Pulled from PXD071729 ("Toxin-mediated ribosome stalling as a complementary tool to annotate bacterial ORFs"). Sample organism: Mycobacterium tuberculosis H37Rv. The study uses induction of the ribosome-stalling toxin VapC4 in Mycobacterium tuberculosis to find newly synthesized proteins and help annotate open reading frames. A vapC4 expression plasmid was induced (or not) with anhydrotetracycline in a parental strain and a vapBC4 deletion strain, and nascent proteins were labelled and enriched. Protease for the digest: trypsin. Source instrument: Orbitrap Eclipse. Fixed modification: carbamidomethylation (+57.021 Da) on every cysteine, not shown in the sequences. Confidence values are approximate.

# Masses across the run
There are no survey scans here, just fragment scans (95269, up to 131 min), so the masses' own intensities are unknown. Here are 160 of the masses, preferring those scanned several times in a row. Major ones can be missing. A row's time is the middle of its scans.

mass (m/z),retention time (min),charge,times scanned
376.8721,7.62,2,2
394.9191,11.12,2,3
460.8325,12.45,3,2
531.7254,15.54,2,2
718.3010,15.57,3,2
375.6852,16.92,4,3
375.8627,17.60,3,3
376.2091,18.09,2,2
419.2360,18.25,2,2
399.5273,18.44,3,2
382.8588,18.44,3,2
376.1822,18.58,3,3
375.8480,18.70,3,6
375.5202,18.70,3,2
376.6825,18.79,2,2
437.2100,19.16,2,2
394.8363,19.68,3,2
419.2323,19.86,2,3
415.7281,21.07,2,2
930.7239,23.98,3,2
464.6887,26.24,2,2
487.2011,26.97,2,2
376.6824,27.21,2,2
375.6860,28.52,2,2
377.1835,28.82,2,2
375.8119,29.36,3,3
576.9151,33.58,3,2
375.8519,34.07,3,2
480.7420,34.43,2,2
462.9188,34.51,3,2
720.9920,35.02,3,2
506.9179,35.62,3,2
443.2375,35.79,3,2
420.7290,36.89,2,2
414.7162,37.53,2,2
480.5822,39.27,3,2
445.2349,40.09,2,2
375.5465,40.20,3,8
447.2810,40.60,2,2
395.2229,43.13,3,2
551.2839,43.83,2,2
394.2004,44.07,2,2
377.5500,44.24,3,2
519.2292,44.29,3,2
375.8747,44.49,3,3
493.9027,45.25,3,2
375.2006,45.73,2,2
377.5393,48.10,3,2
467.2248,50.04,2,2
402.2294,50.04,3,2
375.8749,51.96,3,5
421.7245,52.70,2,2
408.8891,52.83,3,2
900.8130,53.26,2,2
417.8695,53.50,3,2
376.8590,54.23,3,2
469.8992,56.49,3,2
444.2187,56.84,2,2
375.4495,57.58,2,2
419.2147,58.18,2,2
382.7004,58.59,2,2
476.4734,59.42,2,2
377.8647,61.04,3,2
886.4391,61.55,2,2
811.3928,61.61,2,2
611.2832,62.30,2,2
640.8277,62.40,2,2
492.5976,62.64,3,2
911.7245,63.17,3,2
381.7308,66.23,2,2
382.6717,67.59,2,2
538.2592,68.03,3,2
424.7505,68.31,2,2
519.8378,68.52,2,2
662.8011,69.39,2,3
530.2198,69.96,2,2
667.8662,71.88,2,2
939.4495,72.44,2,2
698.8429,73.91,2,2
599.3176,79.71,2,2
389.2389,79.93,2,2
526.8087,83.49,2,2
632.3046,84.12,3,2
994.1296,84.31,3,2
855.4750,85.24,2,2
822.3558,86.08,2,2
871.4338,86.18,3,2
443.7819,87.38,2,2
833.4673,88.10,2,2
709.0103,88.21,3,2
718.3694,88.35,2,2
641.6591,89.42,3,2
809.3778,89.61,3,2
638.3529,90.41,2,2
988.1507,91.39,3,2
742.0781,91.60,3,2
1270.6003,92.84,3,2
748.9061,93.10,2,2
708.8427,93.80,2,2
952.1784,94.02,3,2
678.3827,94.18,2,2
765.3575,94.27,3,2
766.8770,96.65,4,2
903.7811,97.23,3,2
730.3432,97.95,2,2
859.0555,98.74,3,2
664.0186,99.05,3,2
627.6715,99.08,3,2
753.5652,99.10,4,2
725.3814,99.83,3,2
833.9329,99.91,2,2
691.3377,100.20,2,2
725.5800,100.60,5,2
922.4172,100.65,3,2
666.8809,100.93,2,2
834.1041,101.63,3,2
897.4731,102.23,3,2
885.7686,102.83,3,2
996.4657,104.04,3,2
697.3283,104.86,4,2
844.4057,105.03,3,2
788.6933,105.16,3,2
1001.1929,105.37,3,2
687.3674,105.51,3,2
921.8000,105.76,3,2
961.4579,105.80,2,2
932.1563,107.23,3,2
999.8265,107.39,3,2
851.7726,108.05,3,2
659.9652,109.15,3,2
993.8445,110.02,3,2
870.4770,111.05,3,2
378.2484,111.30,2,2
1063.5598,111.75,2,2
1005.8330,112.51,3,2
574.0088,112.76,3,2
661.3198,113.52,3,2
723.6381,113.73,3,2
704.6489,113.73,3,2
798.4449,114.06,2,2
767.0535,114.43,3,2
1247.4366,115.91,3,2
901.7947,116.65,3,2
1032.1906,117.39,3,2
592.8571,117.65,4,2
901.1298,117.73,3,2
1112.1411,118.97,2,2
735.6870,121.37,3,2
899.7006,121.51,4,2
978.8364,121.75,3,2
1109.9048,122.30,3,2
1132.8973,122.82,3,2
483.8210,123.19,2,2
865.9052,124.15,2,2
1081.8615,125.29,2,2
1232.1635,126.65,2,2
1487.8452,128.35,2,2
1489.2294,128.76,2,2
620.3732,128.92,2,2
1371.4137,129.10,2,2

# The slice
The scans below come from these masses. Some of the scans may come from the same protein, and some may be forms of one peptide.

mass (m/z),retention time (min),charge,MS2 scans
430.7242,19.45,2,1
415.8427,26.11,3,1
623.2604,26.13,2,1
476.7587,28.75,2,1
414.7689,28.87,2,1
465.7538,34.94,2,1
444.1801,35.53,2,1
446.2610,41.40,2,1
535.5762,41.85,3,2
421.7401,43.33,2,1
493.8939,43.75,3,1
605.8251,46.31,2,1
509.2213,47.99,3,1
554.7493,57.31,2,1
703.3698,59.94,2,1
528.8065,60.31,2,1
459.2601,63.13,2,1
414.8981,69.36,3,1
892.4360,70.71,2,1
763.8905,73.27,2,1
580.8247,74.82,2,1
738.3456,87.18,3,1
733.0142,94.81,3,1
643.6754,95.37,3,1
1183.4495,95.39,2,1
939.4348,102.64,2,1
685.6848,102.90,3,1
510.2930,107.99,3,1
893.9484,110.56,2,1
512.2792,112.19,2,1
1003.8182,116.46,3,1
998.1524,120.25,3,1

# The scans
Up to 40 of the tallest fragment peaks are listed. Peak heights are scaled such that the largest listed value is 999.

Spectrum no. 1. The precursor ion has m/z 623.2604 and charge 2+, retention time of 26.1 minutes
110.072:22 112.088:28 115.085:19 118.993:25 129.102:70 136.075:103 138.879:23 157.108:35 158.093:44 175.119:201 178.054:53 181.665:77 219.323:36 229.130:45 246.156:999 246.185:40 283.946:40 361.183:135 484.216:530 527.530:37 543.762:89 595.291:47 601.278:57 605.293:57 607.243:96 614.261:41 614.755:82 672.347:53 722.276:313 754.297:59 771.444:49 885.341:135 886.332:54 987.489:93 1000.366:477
Ion assignments:
mz,ion
175.119,y1+ +R
246.156,y2+ +A
361.183,y3+ +D
754.297,y6+ +DYD
484.216,y8++ +GR
607.243,b5+
885.341,b7+ +YD
1000.366,b8+ +D
157.108,y1-H2O+
158.093,y1-NH3+
229.130,y2-NH3+
614.261,p-H2O++
112.088,imm. R-NH3
136.075,imm. Y
Proposed peptides:
#1 YDGRDYDDAR (prob. 99%)

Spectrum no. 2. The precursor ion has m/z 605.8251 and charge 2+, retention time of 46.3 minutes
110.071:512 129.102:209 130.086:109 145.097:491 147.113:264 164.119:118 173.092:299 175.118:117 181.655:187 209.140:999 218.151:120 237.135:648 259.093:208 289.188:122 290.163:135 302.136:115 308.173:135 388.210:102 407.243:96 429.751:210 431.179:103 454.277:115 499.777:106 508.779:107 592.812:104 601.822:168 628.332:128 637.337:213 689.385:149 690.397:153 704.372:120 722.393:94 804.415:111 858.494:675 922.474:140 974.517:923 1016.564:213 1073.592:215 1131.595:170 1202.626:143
Ion assignments:
mz,ion
147.113,y1+ +K
218.151,y2+ +A
289.188,y3+ +A
689.385,y7+
804.415,y8+ +D
974.517,y10+ +AV
1073.592,y11+ +V
237.135,b2+ +HV
308.173,b3+ +A
407.243,b4+ +V
722.393,b7+ +DLS
922.474,b9+ +AE
129.102,y1-H2O+
130.086,y1-NH3+
290.163,b3-H2O+
704.372,b7-H2O+
388.210,b8-H2O++
209.140,a2+
110.071,imm. H
Proposed peptides:
#1 HVAVDLSAEAAK (prob. 99%)
Probably mixed in: TAEEIAADGTPAHVVAHK, 3+, precursor 606.31. Ions: b2+ 173.092, b3+ 302.136, b4+ 431.179, y4+ 454.277, y8+ 858.494, y10+ 1016.564, y11+ 1131.595, y12+ 1202.626

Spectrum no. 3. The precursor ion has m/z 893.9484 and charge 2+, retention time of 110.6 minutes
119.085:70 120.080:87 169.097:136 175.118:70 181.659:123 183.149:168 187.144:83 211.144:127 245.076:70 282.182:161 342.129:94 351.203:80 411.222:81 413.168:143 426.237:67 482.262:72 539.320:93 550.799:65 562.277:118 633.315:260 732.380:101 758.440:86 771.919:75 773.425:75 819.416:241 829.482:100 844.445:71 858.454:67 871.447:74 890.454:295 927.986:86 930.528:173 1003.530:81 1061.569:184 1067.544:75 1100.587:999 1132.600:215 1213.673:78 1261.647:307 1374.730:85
Ion assignments:
mz,ion
758.440,y7+
829.482,y8+ +A
930.528,y9+ +T
1061.569,y10+ +M
1132.600,y11+ +A
1261.647,y12+ +E
1374.730,y13+ +I
771.919,y15++ +PA
245.076,b2+ +DE
342.129,b3+ +P
413.168,b4+ +A
282.182,internal PAI
411.222,internal EPAI
482.262,internal PAIEA
Proposed peptides:
#1 DEPAIEAMTAEIQAAVK (prob. 99%)

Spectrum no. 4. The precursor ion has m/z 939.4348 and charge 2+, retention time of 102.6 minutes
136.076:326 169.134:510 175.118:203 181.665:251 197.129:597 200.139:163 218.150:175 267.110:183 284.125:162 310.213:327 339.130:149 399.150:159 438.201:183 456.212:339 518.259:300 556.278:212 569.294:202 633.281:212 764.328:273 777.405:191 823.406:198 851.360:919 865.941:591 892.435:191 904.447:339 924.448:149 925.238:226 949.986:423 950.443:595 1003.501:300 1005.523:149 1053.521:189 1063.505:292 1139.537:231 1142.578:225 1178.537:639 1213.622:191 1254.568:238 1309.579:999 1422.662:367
Ion assignments:
mz,ion
218.150,y2+ +AK
518.259,y5+ +NAD
633.281,y6+ +D
764.328,y7+ +M
851.360,y8+ +S
950.443,y9+ +V
1063.505,y10+ +L
1178.537,y11+ +D
1309.579,y12+ +M
1422.662,y13+ +I
456.212,b5+
569.294,b6+ +I
200.139,y2-H2O+
339.130,b4-H2O+
438.201,b5-H2O+
169.134,internal PV-CO
197.129,internal PV
310.213,internal PVI
556.278,internal PVIMD
Proposed peptides:
#1 DGSPVIMDLVSMDNADAK (prob. 99%)
Probably mixed in: SITSMQAVYVPADDYTDPAPATTFAHLDATTELSR, 4+, precursor 939.70. Ions: y1+ 175.118, y8+ 892.435, y9+ 1005.523, y10+ 1142.578, y11+ 1213.622

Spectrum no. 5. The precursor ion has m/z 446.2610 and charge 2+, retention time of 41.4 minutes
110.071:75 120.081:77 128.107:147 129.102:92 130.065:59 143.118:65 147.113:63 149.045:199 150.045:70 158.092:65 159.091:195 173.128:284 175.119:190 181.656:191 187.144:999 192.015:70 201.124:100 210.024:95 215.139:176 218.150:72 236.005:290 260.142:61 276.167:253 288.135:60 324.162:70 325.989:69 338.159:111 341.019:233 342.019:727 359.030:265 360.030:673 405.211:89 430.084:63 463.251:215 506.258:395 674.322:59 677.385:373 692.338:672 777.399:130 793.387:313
Ion assignments:
mz,ion
147.113,y1+ +K
218.150,y2+ +A
463.251,y5+ +SSA
677.385,y7+ +TI
215.139,b2+ +TI
129.102,y1-H2O+
201.124,y2-NH3+
187.144,a2+
Proposed peptides:
#1 TITISSAAK (prob. 99%)
Probably mixed in: VTWTETR, 2+, precursor 446.73. Ions: y1+ 175.119, y2+ 276.167, y3+ 405.211, y4+ 506.258, y5+ 692.338, y6+ 793.387

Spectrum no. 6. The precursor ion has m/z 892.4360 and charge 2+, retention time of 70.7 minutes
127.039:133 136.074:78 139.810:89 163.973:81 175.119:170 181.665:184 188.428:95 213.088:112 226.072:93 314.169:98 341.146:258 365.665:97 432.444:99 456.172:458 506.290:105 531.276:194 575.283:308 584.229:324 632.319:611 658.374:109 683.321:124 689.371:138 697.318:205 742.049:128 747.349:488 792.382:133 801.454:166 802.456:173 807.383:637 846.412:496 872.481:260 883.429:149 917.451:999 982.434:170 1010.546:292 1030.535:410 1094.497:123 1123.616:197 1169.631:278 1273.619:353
Ion assignments:
mz,ion
175.119,y1+ +R
531.276,y5+
632.319,y6+ +T
747.349,y7+ +D
846.412,y8+ +V
917.451,y9+ +A
1030.535,y10+ +L
1273.619,y12+ +DQ
807.383,y15++ +PDQ
883.429,p-H2O++
213.088,internal PD
341.146,internal PDQ
456.172,internal PDQD
584.229,internal PDQDQ
697.318,internal PDQDQL
Proposed peptides:
#1 AVPDQDQLAVDTPMGAR (prob. 99%)

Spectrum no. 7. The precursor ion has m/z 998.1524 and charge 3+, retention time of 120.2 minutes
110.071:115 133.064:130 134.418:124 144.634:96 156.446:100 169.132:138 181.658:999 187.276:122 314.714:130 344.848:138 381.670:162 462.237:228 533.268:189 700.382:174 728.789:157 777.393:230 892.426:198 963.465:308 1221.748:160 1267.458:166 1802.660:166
Ion assignments:
mz,ion
462.237,y4+
533.268,y5+ +A
777.393,y7+ +MI
892.426,y8+ +D
963.465,y9+ +A
700.382,b7+
Proposed peptides:
#1 FDAPVAVAADNLIMTGGSADLADMIAGTER (prob. 60%)

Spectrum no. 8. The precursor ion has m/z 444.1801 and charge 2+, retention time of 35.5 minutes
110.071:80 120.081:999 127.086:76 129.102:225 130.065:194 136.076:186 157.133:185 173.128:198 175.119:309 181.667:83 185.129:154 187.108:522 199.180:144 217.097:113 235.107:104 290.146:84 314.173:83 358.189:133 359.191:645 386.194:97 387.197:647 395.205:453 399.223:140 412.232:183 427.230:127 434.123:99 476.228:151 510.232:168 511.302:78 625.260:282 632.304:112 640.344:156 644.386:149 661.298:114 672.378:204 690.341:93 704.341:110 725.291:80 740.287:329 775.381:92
Ion assignments:
mz,ion
175.119,y1+ +R
395.205,y3+ +YG
510.232,y4+ +D
625.260,y5+ +D
740.287,y6+ +D
235.107,a2+
120.081,imm. F
136.076,imm. Y
Proposed peptides:
#1 FDDDYGR (prob. 99%)

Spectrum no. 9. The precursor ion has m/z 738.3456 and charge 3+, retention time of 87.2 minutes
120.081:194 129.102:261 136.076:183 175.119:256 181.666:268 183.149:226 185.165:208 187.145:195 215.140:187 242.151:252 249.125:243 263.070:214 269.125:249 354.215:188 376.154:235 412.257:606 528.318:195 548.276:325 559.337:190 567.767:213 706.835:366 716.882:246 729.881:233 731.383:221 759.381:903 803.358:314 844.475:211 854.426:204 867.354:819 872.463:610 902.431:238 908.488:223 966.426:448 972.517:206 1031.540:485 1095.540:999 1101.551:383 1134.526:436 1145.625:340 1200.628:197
Ion assignments:
mz,ion
867.354,y8+
966.426,y9+ +V
759.381,b7+
872.463,b8+ +I
1134.526,b10+ +M(ox)D
567.767,b10++
129.102,y1-H2O+
803.358,y8-CH4SO+
731.383,a7+
844.475,a8+
376.154,internal IM(ox)D
120.081,imm. F
Proposed peptides:
#1 FRDGSPVIM(ox)DLVSM(ox)DNADAK (prob. 90%)

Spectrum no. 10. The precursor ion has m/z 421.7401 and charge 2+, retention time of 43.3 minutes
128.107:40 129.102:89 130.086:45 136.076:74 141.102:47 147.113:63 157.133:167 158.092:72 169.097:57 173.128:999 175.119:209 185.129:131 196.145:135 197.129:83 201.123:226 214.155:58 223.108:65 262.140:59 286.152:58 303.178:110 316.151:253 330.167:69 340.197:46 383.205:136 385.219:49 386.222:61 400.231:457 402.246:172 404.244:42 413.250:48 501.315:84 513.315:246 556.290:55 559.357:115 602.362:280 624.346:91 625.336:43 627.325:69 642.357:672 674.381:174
Ion assignments:
mz,ion
175.119,y1+ +R
303.178,y3+ +AG
400.231,y4+ +P
513.315,y5+ +L
642.357,y6+ +E
201.123,b2+ +TV
330.167,b3+ +E
158.092,y1-NH3+
286.152,y3-NH3+
383.205,y4-NH3+
624.346,y6-H2O+
625.336,y6-NH3+
173.128,a2+
141.102,internal PA-CO
169.097,internal PA
Proposed peptides:
#1 TVELPAGR (prob. 99%)

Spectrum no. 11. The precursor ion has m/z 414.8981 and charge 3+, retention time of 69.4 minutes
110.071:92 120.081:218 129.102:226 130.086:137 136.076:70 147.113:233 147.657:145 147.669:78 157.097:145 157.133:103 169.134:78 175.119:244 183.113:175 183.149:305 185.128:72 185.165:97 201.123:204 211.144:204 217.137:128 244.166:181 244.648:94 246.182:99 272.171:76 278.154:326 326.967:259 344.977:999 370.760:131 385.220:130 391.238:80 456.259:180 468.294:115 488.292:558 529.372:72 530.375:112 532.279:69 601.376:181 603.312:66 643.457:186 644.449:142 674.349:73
Ion assignments:
mz,ion
175.119,y1+ +R
532.279,y4+ +ELD
603.312,y5+ +A
674.349,y6+ +A
385.220,b3+ +RLD
456.259,b4+ +A
Proposed peptides:
#1 RLDAIAAELDR (prob. 90%)

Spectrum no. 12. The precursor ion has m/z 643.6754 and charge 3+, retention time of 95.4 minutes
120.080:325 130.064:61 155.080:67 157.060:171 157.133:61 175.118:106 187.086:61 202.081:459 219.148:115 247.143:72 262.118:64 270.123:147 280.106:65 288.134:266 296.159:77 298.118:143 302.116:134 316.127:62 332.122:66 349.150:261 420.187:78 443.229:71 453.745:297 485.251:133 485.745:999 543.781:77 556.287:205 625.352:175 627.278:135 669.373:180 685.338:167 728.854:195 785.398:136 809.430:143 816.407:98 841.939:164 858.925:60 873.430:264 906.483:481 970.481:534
Ion assignments:
mz,ion
175.118,y1+ +R
543.781,y9++
685.338,y12++ +PAD
728.854,y13++ +S
785.398,y14++ +L
841.939,y15++ +L
247.143,b2+ +VF
219.148,a2+
120.080,imm. F
Proposed peptides:
#1 VFLLSPADVDVSPEERR (prob. 90%)
Probably mixed in: EWPGM(ox)LAFYR, 2+, precursor 643.31. Ions: b2+ 316.127, y3+ 485.251, y4+ 556.287, y5+ 669.373, y6+ 816.407, y7+ 873.430, y8+ 970.481

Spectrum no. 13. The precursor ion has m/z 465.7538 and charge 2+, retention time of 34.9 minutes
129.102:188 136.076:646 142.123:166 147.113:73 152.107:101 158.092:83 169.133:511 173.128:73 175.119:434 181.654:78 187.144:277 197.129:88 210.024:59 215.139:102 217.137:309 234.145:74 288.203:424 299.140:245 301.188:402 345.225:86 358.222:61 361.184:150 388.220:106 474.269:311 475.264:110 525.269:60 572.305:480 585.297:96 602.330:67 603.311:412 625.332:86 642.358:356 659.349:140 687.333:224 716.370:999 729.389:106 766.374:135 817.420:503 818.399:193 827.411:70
Ion assignments:
mz,ion
175.119,y1+ +R
361.184,y3+ +AD
474.269,y4+ +L
602.330,y5+ +Q
659.349,y6+ +G
716.370,y7+ +G
817.420,y8+ +T
215.139,b2+ +LT
158.092,y1-NH3+
585.297,y5-NH3+
197.129,b2-H2O+
187.144,a2+
Proposed peptides:
#1 LTGGQLADR (prob. 99%)

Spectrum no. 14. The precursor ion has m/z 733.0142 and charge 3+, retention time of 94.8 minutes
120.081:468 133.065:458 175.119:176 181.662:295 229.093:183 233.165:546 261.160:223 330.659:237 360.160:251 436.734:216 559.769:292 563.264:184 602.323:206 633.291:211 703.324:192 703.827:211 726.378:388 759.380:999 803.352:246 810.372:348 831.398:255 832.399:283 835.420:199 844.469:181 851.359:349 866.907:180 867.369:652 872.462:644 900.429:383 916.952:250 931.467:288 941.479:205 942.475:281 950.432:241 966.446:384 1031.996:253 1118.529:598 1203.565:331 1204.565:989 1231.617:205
Relative to scan 9, the neutral mass is about 15.99 Da lighter. The peaks in common include scan 9's b7+ and b8+. Moved by the same mass, divided by the ion's charge: that scan's b10+ to 1118.529, b10++ to 559.769.
Ion assignments:
mz,ion
633.291,y6+
330.659,b6++
759.380,b7+ +V
872.462,b8+ +I
436.734,b8++
1118.529,b10+ +MD
559.769,b10++
1231.617,b11+ +L
803.352,y8-CH4SO+
844.469,a8+
360.160,internal IMD
120.081,imm. F
Proposed peptides:
#1 FRDGSPVIMDLVSM(ox)DNADAK (prob. 85%)

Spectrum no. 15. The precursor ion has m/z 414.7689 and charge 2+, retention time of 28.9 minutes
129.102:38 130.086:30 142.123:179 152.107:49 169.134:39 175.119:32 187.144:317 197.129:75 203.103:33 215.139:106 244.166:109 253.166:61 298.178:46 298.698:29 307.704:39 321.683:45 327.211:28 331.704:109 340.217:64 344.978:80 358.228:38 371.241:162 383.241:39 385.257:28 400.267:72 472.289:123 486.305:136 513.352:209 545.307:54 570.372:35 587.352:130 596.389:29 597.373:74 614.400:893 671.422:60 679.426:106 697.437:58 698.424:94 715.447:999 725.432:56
Ion assignments:
mz,ion
244.166,y2+ +PK
400.267,y3+ +R
513.352,y4+ +L
614.400,y5+ +T
307.704,y5++
715.447,y6+ +T
358.228,y6++
215.139,b2+ +IT
129.102,y1-H2O+
130.086,y1-NH3+
383.241,y3-NH3+
596.389,y5-H2O+
597.373,y5-NH3+
298.698,y5-H2O++
697.437,y6-H2O+
698.424,y6-NH3+
197.129,b2-H2O+
298.178,b3-H2O+
187.144,a2+
203.103,internal TT
371.241,internal TLR
472.289,internal TTLR
Proposed peptides:
#1 ITTLRPK (prob. 99%)

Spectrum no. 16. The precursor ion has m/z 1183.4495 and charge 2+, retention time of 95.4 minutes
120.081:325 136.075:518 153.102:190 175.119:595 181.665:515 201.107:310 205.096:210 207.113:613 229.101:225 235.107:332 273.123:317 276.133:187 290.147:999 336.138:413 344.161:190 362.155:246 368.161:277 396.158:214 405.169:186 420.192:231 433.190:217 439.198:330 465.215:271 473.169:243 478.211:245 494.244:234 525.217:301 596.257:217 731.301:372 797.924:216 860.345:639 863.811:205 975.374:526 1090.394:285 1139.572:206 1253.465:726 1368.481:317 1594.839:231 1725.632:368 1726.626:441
Ion assignments:
mz,ion
175.119,y1+ +R
290.147,y2+ +D
405.169,y3+ +D
731.301,y5+ +YY
860.345,y6+ +E
975.374,y7+ +D
1090.394,y8+ +D
1253.465,y9+ +Y
1368.481,y10+ +D
1725.632,y13+ +PME
235.107,b2+ +AY
439.198,b4+ +FG
273.123,y2-NH3+
207.113,a2+
201.107,internal PM-CO
205.096,internal FG
229.101,internal PM
336.138,internal FGM
368.161,internal YFG
473.169,internal PMED
120.081,imm. F
136.075,imm. Y
1726.626,y13+ iso1
Proposed peptides:
#1 AYFGMAPMEDYDDEYYDDR (prob. 99%)

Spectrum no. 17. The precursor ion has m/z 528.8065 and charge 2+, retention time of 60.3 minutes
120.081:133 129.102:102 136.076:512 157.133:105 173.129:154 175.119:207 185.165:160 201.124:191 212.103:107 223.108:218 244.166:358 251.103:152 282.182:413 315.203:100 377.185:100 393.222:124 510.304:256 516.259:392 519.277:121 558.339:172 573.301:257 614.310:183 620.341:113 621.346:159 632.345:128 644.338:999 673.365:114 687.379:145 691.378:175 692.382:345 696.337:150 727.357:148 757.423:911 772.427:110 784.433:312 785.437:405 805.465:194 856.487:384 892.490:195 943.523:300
Ion assignments:
mz,ion
573.301,y5+
644.338,y6+ +A
757.423,y7+ +L
856.487,y8+ +V
943.523,y9+ +S
201.124,b2+ +LS
282.182,b3-H2O+
173.129,a2+
Proposed peptides:
#1 LSVLAERPAT (prob. 99%)
Probably mixed in: RFPDPNAPEAQAIR, 3+, precursor 527.94. Ions: y1+ 175.119, b4+ 516.259, y5+ 558.339, y6+ 687.379, b6+ 727.357, y7+ 784.433

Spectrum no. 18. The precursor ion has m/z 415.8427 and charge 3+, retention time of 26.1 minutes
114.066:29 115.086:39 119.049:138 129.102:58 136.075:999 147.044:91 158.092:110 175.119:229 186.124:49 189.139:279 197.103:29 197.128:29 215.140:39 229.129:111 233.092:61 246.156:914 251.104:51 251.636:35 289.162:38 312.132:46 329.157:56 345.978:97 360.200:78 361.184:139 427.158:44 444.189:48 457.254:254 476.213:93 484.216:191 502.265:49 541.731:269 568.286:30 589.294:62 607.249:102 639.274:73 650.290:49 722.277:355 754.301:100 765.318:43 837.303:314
Same neutral mass as scan 1, in a different charge state and at about the same time. Shared peaks include scan 1's b5+, y1+, y2+, y3+, y6+ and y8++.
Ion assignments:
mz,ion
175.119,y1+ +R
246.156,y2+ +A
361.184,y3+ +D
476.213,y4+ +D
639.274,y5+ +Y
754.301,y6+ +D
484.216,y8++ +GR
541.731,y9++ +D
607.249,b5+
158.092,y1-NH3+
229.129,y2-NH3+
251.104,a2+
329.157,internal DGR
136.075,imm. Y
Proposed peptides:
#1 YDGRDYDDAR (prob. 99%)

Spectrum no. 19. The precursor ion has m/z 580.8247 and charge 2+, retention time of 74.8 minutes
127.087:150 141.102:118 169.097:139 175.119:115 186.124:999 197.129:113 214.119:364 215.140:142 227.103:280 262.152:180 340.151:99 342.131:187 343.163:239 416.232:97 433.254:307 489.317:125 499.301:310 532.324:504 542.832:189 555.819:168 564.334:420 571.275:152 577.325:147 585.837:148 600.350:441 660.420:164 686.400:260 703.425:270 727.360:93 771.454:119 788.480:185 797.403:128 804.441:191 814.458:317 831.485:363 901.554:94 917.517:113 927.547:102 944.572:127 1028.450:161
Ion assignments:
mz,ion
175.119,y1+ +R
804.441,y7+
917.517,y8+ +I
Proposed peptides:
#1 SGVINALAYPR (prob. 90%)

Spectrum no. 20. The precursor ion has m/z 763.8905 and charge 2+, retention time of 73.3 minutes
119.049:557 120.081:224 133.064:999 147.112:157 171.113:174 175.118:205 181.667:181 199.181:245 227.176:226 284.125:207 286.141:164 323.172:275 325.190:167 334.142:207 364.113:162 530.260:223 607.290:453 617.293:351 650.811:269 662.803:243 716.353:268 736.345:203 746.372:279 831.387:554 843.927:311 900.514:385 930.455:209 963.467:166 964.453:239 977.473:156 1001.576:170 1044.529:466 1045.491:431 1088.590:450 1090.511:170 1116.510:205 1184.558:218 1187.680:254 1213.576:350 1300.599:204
Ion assignments:
mz,ion
175.118,y1+ +R
530.260,y4+ +PEE
617.293,y5+ +S
716.353,y6+ +V
831.387,y7+ +D
930.455,y8+ +V
1045.491,y9+ +D
1116.510,y10+ +A
1213.576,y11+ +P
607.290,y11++
1300.599,y12+ +S
650.811,y12++
227.176,b2+ +LL
199.181,a2+
284.125,internal PAD
286.141,internal ADV
Proposed peptides:
#1 LLSPADVDVSPEER (prob. 99%)

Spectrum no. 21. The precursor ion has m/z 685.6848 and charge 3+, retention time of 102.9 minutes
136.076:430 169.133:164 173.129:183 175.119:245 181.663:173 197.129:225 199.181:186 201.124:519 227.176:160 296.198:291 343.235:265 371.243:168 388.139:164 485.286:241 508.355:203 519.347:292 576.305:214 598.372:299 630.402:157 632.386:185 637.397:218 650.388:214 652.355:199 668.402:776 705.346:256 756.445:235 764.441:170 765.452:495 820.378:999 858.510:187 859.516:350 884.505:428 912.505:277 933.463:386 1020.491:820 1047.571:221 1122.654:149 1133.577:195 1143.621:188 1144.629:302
Ion assignments:
mz,ion
175.119,y1+ +R
371.243,y3+ +PV
485.286,y4+ +N
598.372,y5+ +I
756.445,y7+ +SA
884.505,y9+ +GA
1047.571,y10+ +Y
201.124,a2+
136.076,imm. Y
Proposed peptides:
#1 DLSSLETVYYGASAINPVR (prob. 90%)
Probably mixed in: SAPVVVLEQLSIDESDQVK, 3+, precursor 686.03. Ions: y5+ 576.305, y6+ 705.346, y7+ 820.378, y8+ 933.463, y9+ 1020.491, y10+ 1133.577

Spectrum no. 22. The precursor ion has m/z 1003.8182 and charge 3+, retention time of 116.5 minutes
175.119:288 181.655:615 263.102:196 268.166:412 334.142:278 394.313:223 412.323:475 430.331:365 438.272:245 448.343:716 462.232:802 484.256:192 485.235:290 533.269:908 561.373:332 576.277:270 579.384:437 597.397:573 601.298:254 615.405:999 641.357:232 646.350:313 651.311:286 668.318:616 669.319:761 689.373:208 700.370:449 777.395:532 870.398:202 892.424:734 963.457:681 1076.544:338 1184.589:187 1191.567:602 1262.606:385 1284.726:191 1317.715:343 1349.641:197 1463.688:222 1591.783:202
Ion assignments:
mz,ion
175.119,y1+ +R
462.232,y4+ +GTE
533.269,y5+ +A
646.350,y6+ +I
777.395,y7+ +M
892.424,y8+ +D
963.457,y9+ +A
1076.544,y10+ +L
1191.567,y11+ +D
1262.606,y12+ +A
1349.641,y13+ +S
1463.688,y15+ +GG
263.102,b2+ +FD
334.142,b3+ +A
601.298,b6+ +PVA
700.370,b7+ +V
1184.589,b12+
268.166,internal APV
438.272,internal PVAVA
Proposed peptides:
#1 FDAPVAVAADNLIM(ox)TGGSADLADMIAGTER at M+1 (prob. 99%)

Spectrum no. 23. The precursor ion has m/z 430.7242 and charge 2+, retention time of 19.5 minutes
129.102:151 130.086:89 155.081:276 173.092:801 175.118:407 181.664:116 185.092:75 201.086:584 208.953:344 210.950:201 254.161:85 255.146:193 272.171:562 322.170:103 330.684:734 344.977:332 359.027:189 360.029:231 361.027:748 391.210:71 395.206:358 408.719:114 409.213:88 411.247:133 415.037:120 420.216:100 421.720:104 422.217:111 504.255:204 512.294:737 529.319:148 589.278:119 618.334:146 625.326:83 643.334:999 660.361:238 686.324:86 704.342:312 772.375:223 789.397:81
Ion assignments:
mz,ion
175.118,y1+ +R
272.171,y2+ +P
529.319,y4+ +TR
660.361,y5+ +M
330.684,y5++
789.397,y6+ +E
395.206,y6++
201.086,b2+ +AE
589.278,b5+ +MTR
686.324,b6+ +P
254.161,y2-H2O+
255.146,y2-NH3+
411.247,y3-NH3+
512.294,y4-NH3+
643.334,y5-NH3+
322.170,y5-NH3++
772.375,y6-NH3+
173.092,a2+
421.720,p-H2O++
Proposed peptides:
#1 AEMTRPR (prob. 99%)

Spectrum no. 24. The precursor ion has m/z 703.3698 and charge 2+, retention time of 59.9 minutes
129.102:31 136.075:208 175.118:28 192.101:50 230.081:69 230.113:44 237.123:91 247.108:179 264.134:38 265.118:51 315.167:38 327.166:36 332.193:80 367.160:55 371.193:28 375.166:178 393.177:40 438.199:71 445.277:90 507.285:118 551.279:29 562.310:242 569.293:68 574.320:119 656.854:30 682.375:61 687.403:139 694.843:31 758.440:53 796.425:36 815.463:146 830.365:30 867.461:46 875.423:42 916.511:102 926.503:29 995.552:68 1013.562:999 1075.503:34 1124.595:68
Ion assignments:
mz,ion
332.193,y3+ +NAK
445.277,y4+ +I
574.320,y5+ +E
687.403,y6+ +I
758.440,y7+ +A
815.463,y8+ +G
916.511,y9+ +T
1013.562,y10+ +P
507.285,y10++
265.118,b2+ +YT
393.177,b3+ +Q
129.102,y1-H2O+
315.167,y3-NH3+
995.552,y10-H2O+
1124.595,y11-NH3+
562.310,y11-H2O++
247.108,b2-H2O+
375.166,b3-H2O+
237.123,a2+
230.113,internal TQ
327.166,internal TQP
371.193,internal GAIE
569.293,internal PTGAIE
136.075,imm. Y
Proposed peptides:
#1 YTQPTGAIEINAK (prob. 99%)

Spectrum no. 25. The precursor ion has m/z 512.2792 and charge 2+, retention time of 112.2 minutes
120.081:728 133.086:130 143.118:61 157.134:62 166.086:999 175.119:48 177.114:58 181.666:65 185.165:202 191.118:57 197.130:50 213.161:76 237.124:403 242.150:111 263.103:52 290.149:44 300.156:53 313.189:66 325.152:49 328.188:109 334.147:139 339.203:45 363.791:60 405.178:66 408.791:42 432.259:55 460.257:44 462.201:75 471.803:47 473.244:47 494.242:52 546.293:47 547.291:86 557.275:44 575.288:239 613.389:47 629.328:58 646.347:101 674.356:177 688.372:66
Ion assignments:
mz,ion
166.086,y1+ +F
237.124,y2+ +A
213.161,b2+ +LV
328.188,b3+ +D
546.293,b5+ +FA
674.356,b7+ +AG
185.165,a2+
242.150,internal AGL
263.103,internal DF
290.149,internal FAA
313.189,internal AAGL
405.178,internal DFAA
120.081,imm. F
Proposed peptides:
#1 LVDFAAGLAF (prob. 99%)

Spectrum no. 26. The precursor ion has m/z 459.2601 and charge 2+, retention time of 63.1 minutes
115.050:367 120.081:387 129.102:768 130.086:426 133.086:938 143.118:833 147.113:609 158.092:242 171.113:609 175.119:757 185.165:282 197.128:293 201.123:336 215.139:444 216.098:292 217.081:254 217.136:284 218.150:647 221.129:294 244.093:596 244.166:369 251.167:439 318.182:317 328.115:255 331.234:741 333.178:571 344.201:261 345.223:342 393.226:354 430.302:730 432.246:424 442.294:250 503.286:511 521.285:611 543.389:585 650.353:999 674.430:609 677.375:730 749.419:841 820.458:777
Ion assignments:
mz,ion
147.113,y1+ +K
218.150,y2+ +A
331.234,y3+ +L
430.302,y4+ +V
543.389,y5+ +I
674.430,y6+ +M
115.050,b2+ +GG
244.093,b3+ +E
129.102,y1-H2O+
130.086,y1-NH3+
201.123,y2-NH3+
216.098,a3+
344.201,internal MIV
Proposed peptides:
#1 GGEMIVLAK (prob. 99%)

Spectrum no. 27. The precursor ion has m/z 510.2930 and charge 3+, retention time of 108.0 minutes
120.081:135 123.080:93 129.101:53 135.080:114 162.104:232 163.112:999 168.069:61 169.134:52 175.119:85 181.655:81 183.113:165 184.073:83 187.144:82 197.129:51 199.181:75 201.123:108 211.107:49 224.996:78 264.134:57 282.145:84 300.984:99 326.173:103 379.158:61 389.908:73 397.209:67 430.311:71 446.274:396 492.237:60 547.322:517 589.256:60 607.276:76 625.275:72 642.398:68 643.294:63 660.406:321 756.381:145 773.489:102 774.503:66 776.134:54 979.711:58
Ion assignments:
mz,ion
175.119,y1+ +R
446.274,y4+ +GLT
547.322,y5+ +T
660.406,y6+ +L
773.489,y7+ +L
643.294,b6+
756.381,b7+ +L
642.398,y6-H2O+
211.107,b2-H2O+
201.123,a2+
Proposed peptides:
#1 EVDPTTLLLTGLTR (prob. 90%)

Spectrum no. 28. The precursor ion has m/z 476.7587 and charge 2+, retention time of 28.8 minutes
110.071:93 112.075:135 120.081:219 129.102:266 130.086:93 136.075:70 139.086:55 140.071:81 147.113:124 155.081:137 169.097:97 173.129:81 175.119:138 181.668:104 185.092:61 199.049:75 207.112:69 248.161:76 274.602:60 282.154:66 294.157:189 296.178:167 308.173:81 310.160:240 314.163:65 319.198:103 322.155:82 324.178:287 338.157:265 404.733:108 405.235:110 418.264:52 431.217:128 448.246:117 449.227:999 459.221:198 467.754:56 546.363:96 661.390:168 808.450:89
Ion assignments:
mz,ion
147.113,y1+ +K
248.161,y2+ +T
319.198,y3+ +A
418.264,y4+ +V
546.363,y5+ +K
661.390,y6+ +D
808.450,y7+ +F
404.733,y7++
448.246,y8++ +S
129.102,y1-H2O+
130.086,y1-NH3+
467.754,p-H2O++
120.081,imm. F
405.235,y7++ iso1
Proposed peptides:
#1 GSFDKVATK (prob. 99%)

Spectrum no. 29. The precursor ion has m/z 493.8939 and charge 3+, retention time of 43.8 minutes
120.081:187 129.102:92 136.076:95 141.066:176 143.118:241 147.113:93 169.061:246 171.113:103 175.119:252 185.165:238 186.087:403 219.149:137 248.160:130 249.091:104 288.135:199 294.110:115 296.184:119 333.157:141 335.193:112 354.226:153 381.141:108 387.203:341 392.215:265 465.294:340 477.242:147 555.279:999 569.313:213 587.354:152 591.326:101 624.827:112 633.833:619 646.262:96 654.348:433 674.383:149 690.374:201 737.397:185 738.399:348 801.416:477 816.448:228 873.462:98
Ion assignments:
mz,ion
175.119,y1+ +R
587.354,y5+
674.383,y6+ +S
646.262,b5+
Proposed peptides:
#1 MRDQDCSGELLR (prob. 90%)

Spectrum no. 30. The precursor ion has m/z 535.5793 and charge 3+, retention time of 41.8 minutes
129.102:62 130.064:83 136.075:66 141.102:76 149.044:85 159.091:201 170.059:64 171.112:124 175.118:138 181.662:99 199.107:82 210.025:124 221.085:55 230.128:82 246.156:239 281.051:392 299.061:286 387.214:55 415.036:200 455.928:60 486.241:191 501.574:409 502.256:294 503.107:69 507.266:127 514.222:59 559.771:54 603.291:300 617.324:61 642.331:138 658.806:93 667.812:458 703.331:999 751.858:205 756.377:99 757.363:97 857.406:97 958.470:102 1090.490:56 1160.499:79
Ion assignments:
mz,ion
175.118,y1+ +R
486.241,y4+ +SHS
642.331,y6+ +GV
756.377,y7+ +N
958.470,y9+ +TT
230.128,a2+
159.091,imm. W
Proposed peptides:
#1 WAGNSMTTNGVSHSR (prob. 90%)

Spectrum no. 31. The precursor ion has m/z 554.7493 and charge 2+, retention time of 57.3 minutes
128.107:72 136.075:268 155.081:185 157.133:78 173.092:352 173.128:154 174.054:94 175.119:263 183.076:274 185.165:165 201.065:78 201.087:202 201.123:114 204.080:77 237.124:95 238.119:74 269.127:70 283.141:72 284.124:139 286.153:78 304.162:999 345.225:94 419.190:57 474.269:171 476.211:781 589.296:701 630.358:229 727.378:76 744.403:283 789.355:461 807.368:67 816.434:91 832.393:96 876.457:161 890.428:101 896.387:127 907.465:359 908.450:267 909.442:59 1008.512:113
Ion assignments: none
Proposed peptides: none found
Seems to contain ions of: VTYNGVEIGR, 2+, precursor 554.29. Ions: y1+ 175.119, b2+ 201.123, y3+ 345.225, y4+ 474.269, y6+ 630.358, y7+ 744.403, y8+ 907.465, y9+ 1008.512

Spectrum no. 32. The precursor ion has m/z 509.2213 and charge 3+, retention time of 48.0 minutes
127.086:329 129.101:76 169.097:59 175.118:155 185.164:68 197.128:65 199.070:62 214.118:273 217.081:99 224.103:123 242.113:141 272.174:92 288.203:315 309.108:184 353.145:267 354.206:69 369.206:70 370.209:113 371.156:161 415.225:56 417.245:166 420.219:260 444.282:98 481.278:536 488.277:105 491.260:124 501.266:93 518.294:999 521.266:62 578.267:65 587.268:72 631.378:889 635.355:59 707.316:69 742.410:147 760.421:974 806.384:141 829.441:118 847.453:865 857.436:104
Ion assignments:
mz,ion
444.282,y4+
129.101,y1-H2O+
Proposed peptides:
#1 MAM(ox)M(ox)FEDGHPLSK (prob. 45%)
#2 M(ox)AMM(ox)FEDGHPLSK (prob. 5%)
#3 M(ox)AM(ox)MFEDGHPLSK (prob. 5%)
The peaks do not settle the modification site.

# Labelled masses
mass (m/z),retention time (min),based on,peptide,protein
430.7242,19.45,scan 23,AEMTRPR,sepF
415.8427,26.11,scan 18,YDGRDYDDAR,sepF
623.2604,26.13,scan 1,YDGRDYDDAR,sepF
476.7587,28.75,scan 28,GSFDKVATK,sepF
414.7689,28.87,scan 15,ITTLRPK,sepF
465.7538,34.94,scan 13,LTGGQLADR,fadD8
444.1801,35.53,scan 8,FDDDYGR,sepF
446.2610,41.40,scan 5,TITISSAAK,dapC
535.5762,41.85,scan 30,WAGNSMTTNGVSHSR,Conserved protein (P71898)
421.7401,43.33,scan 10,TVELPAGR,Conserved protein (P71898)
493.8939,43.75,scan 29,MRDQDCSGELLR,fadD8
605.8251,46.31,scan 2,HVAVDLSAEAAK,fadD8
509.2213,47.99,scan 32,MAM(ox)M(ox)FEDGHPLSK (only a guess),"sepF, if the peptide is right"
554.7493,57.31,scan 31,unassigned,-
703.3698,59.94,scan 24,YTQPTGAIEINAK,Conserved protein (P71898)
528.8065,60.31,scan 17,LSVLAERPAT,dapC
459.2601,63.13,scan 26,GGEMIVLAK,fadD8
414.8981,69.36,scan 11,RLDAIAAELDR,Rv0025
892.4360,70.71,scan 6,AVPDQDQLAVDTPMGAR,Rv0025
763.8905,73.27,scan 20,LLSPADVDVSPEER,sepF
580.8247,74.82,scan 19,SGVINALAYPR,Conserved protein (P71898)
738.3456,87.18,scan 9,FRDGSPVIM(ox)DLVSM(ox)DNADAK,sepF
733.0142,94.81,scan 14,FRDGSPVIMDLVSM(ox)DNADAK,sepF
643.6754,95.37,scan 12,VFLLSPADVDVSPEERR,sepF
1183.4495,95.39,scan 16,AYFGMAPMEDYDDEYYDDR,sepF
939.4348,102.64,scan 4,DGSPVIMDLVSMDNADAK,sepF
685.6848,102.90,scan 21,DLSSLETVYYGASAINPVR,fadD8
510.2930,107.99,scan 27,EVDPTTLLLTGLTR,Conserved protein (P71898)
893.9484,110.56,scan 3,DEPAIEAMTAEIQAAVK,fadD8
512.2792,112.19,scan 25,LVDFAAGLAF,sepF
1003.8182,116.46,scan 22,FDAPVAVAADNLIM(ox)TGGSADLADMIAGTER at M+1,Conserved protein (P71898)
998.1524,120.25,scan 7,FDAPVAVAADNLIMTGGSADLADMIAGTER (uncertain),"Conserved protein (P71898), if the peptide is right"

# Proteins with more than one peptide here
- Scans 1, 4, 8, 9, 12, 14, 15, 16, 18, 20, 23, 25 and 28: 11 peptides of Cell division protein SepF (sepF, P9WGJ5). These scans cover residues 9-27, 38-54, 91-97, 130-136, 148-167, 169-178 and 182-207 of its 218 residues. Scan 32 may belong here too.
- Scans 2, 3, 13, 21, 26 and 29: 6 peptides of Medium/long-chain-fatty-acid--CoA ligase FadD8 (fadD8, O06417). These scans cover residues 34-45, 74-82, 186-197, 276-284, 322-340 and 511-527 of its 571 residues.
- Scans 5 and 17: 2 peptides of Probable N-succinyldiaminopimelate aminotransferase DapC (dapC, P9WPZ5). These scans cover residues 224-232 and 388-397 of its 397 residues.
- Scans 6 and 11: 2 peptides of Uncharacterized protein Rv0025 (Rv0025, P9WMA1). These scans cover residues 50-77 of its 120 residues.
- Scans 10, 19, 22, 24, 27 and 30: 6 peptides of Conserved protein (Rv2314c, P71898). These scans cover residues 38-52, 166-178, 215-222, 316-326, 332-361 and 373-386 of its 457 residues. Scan 7 may belong here too.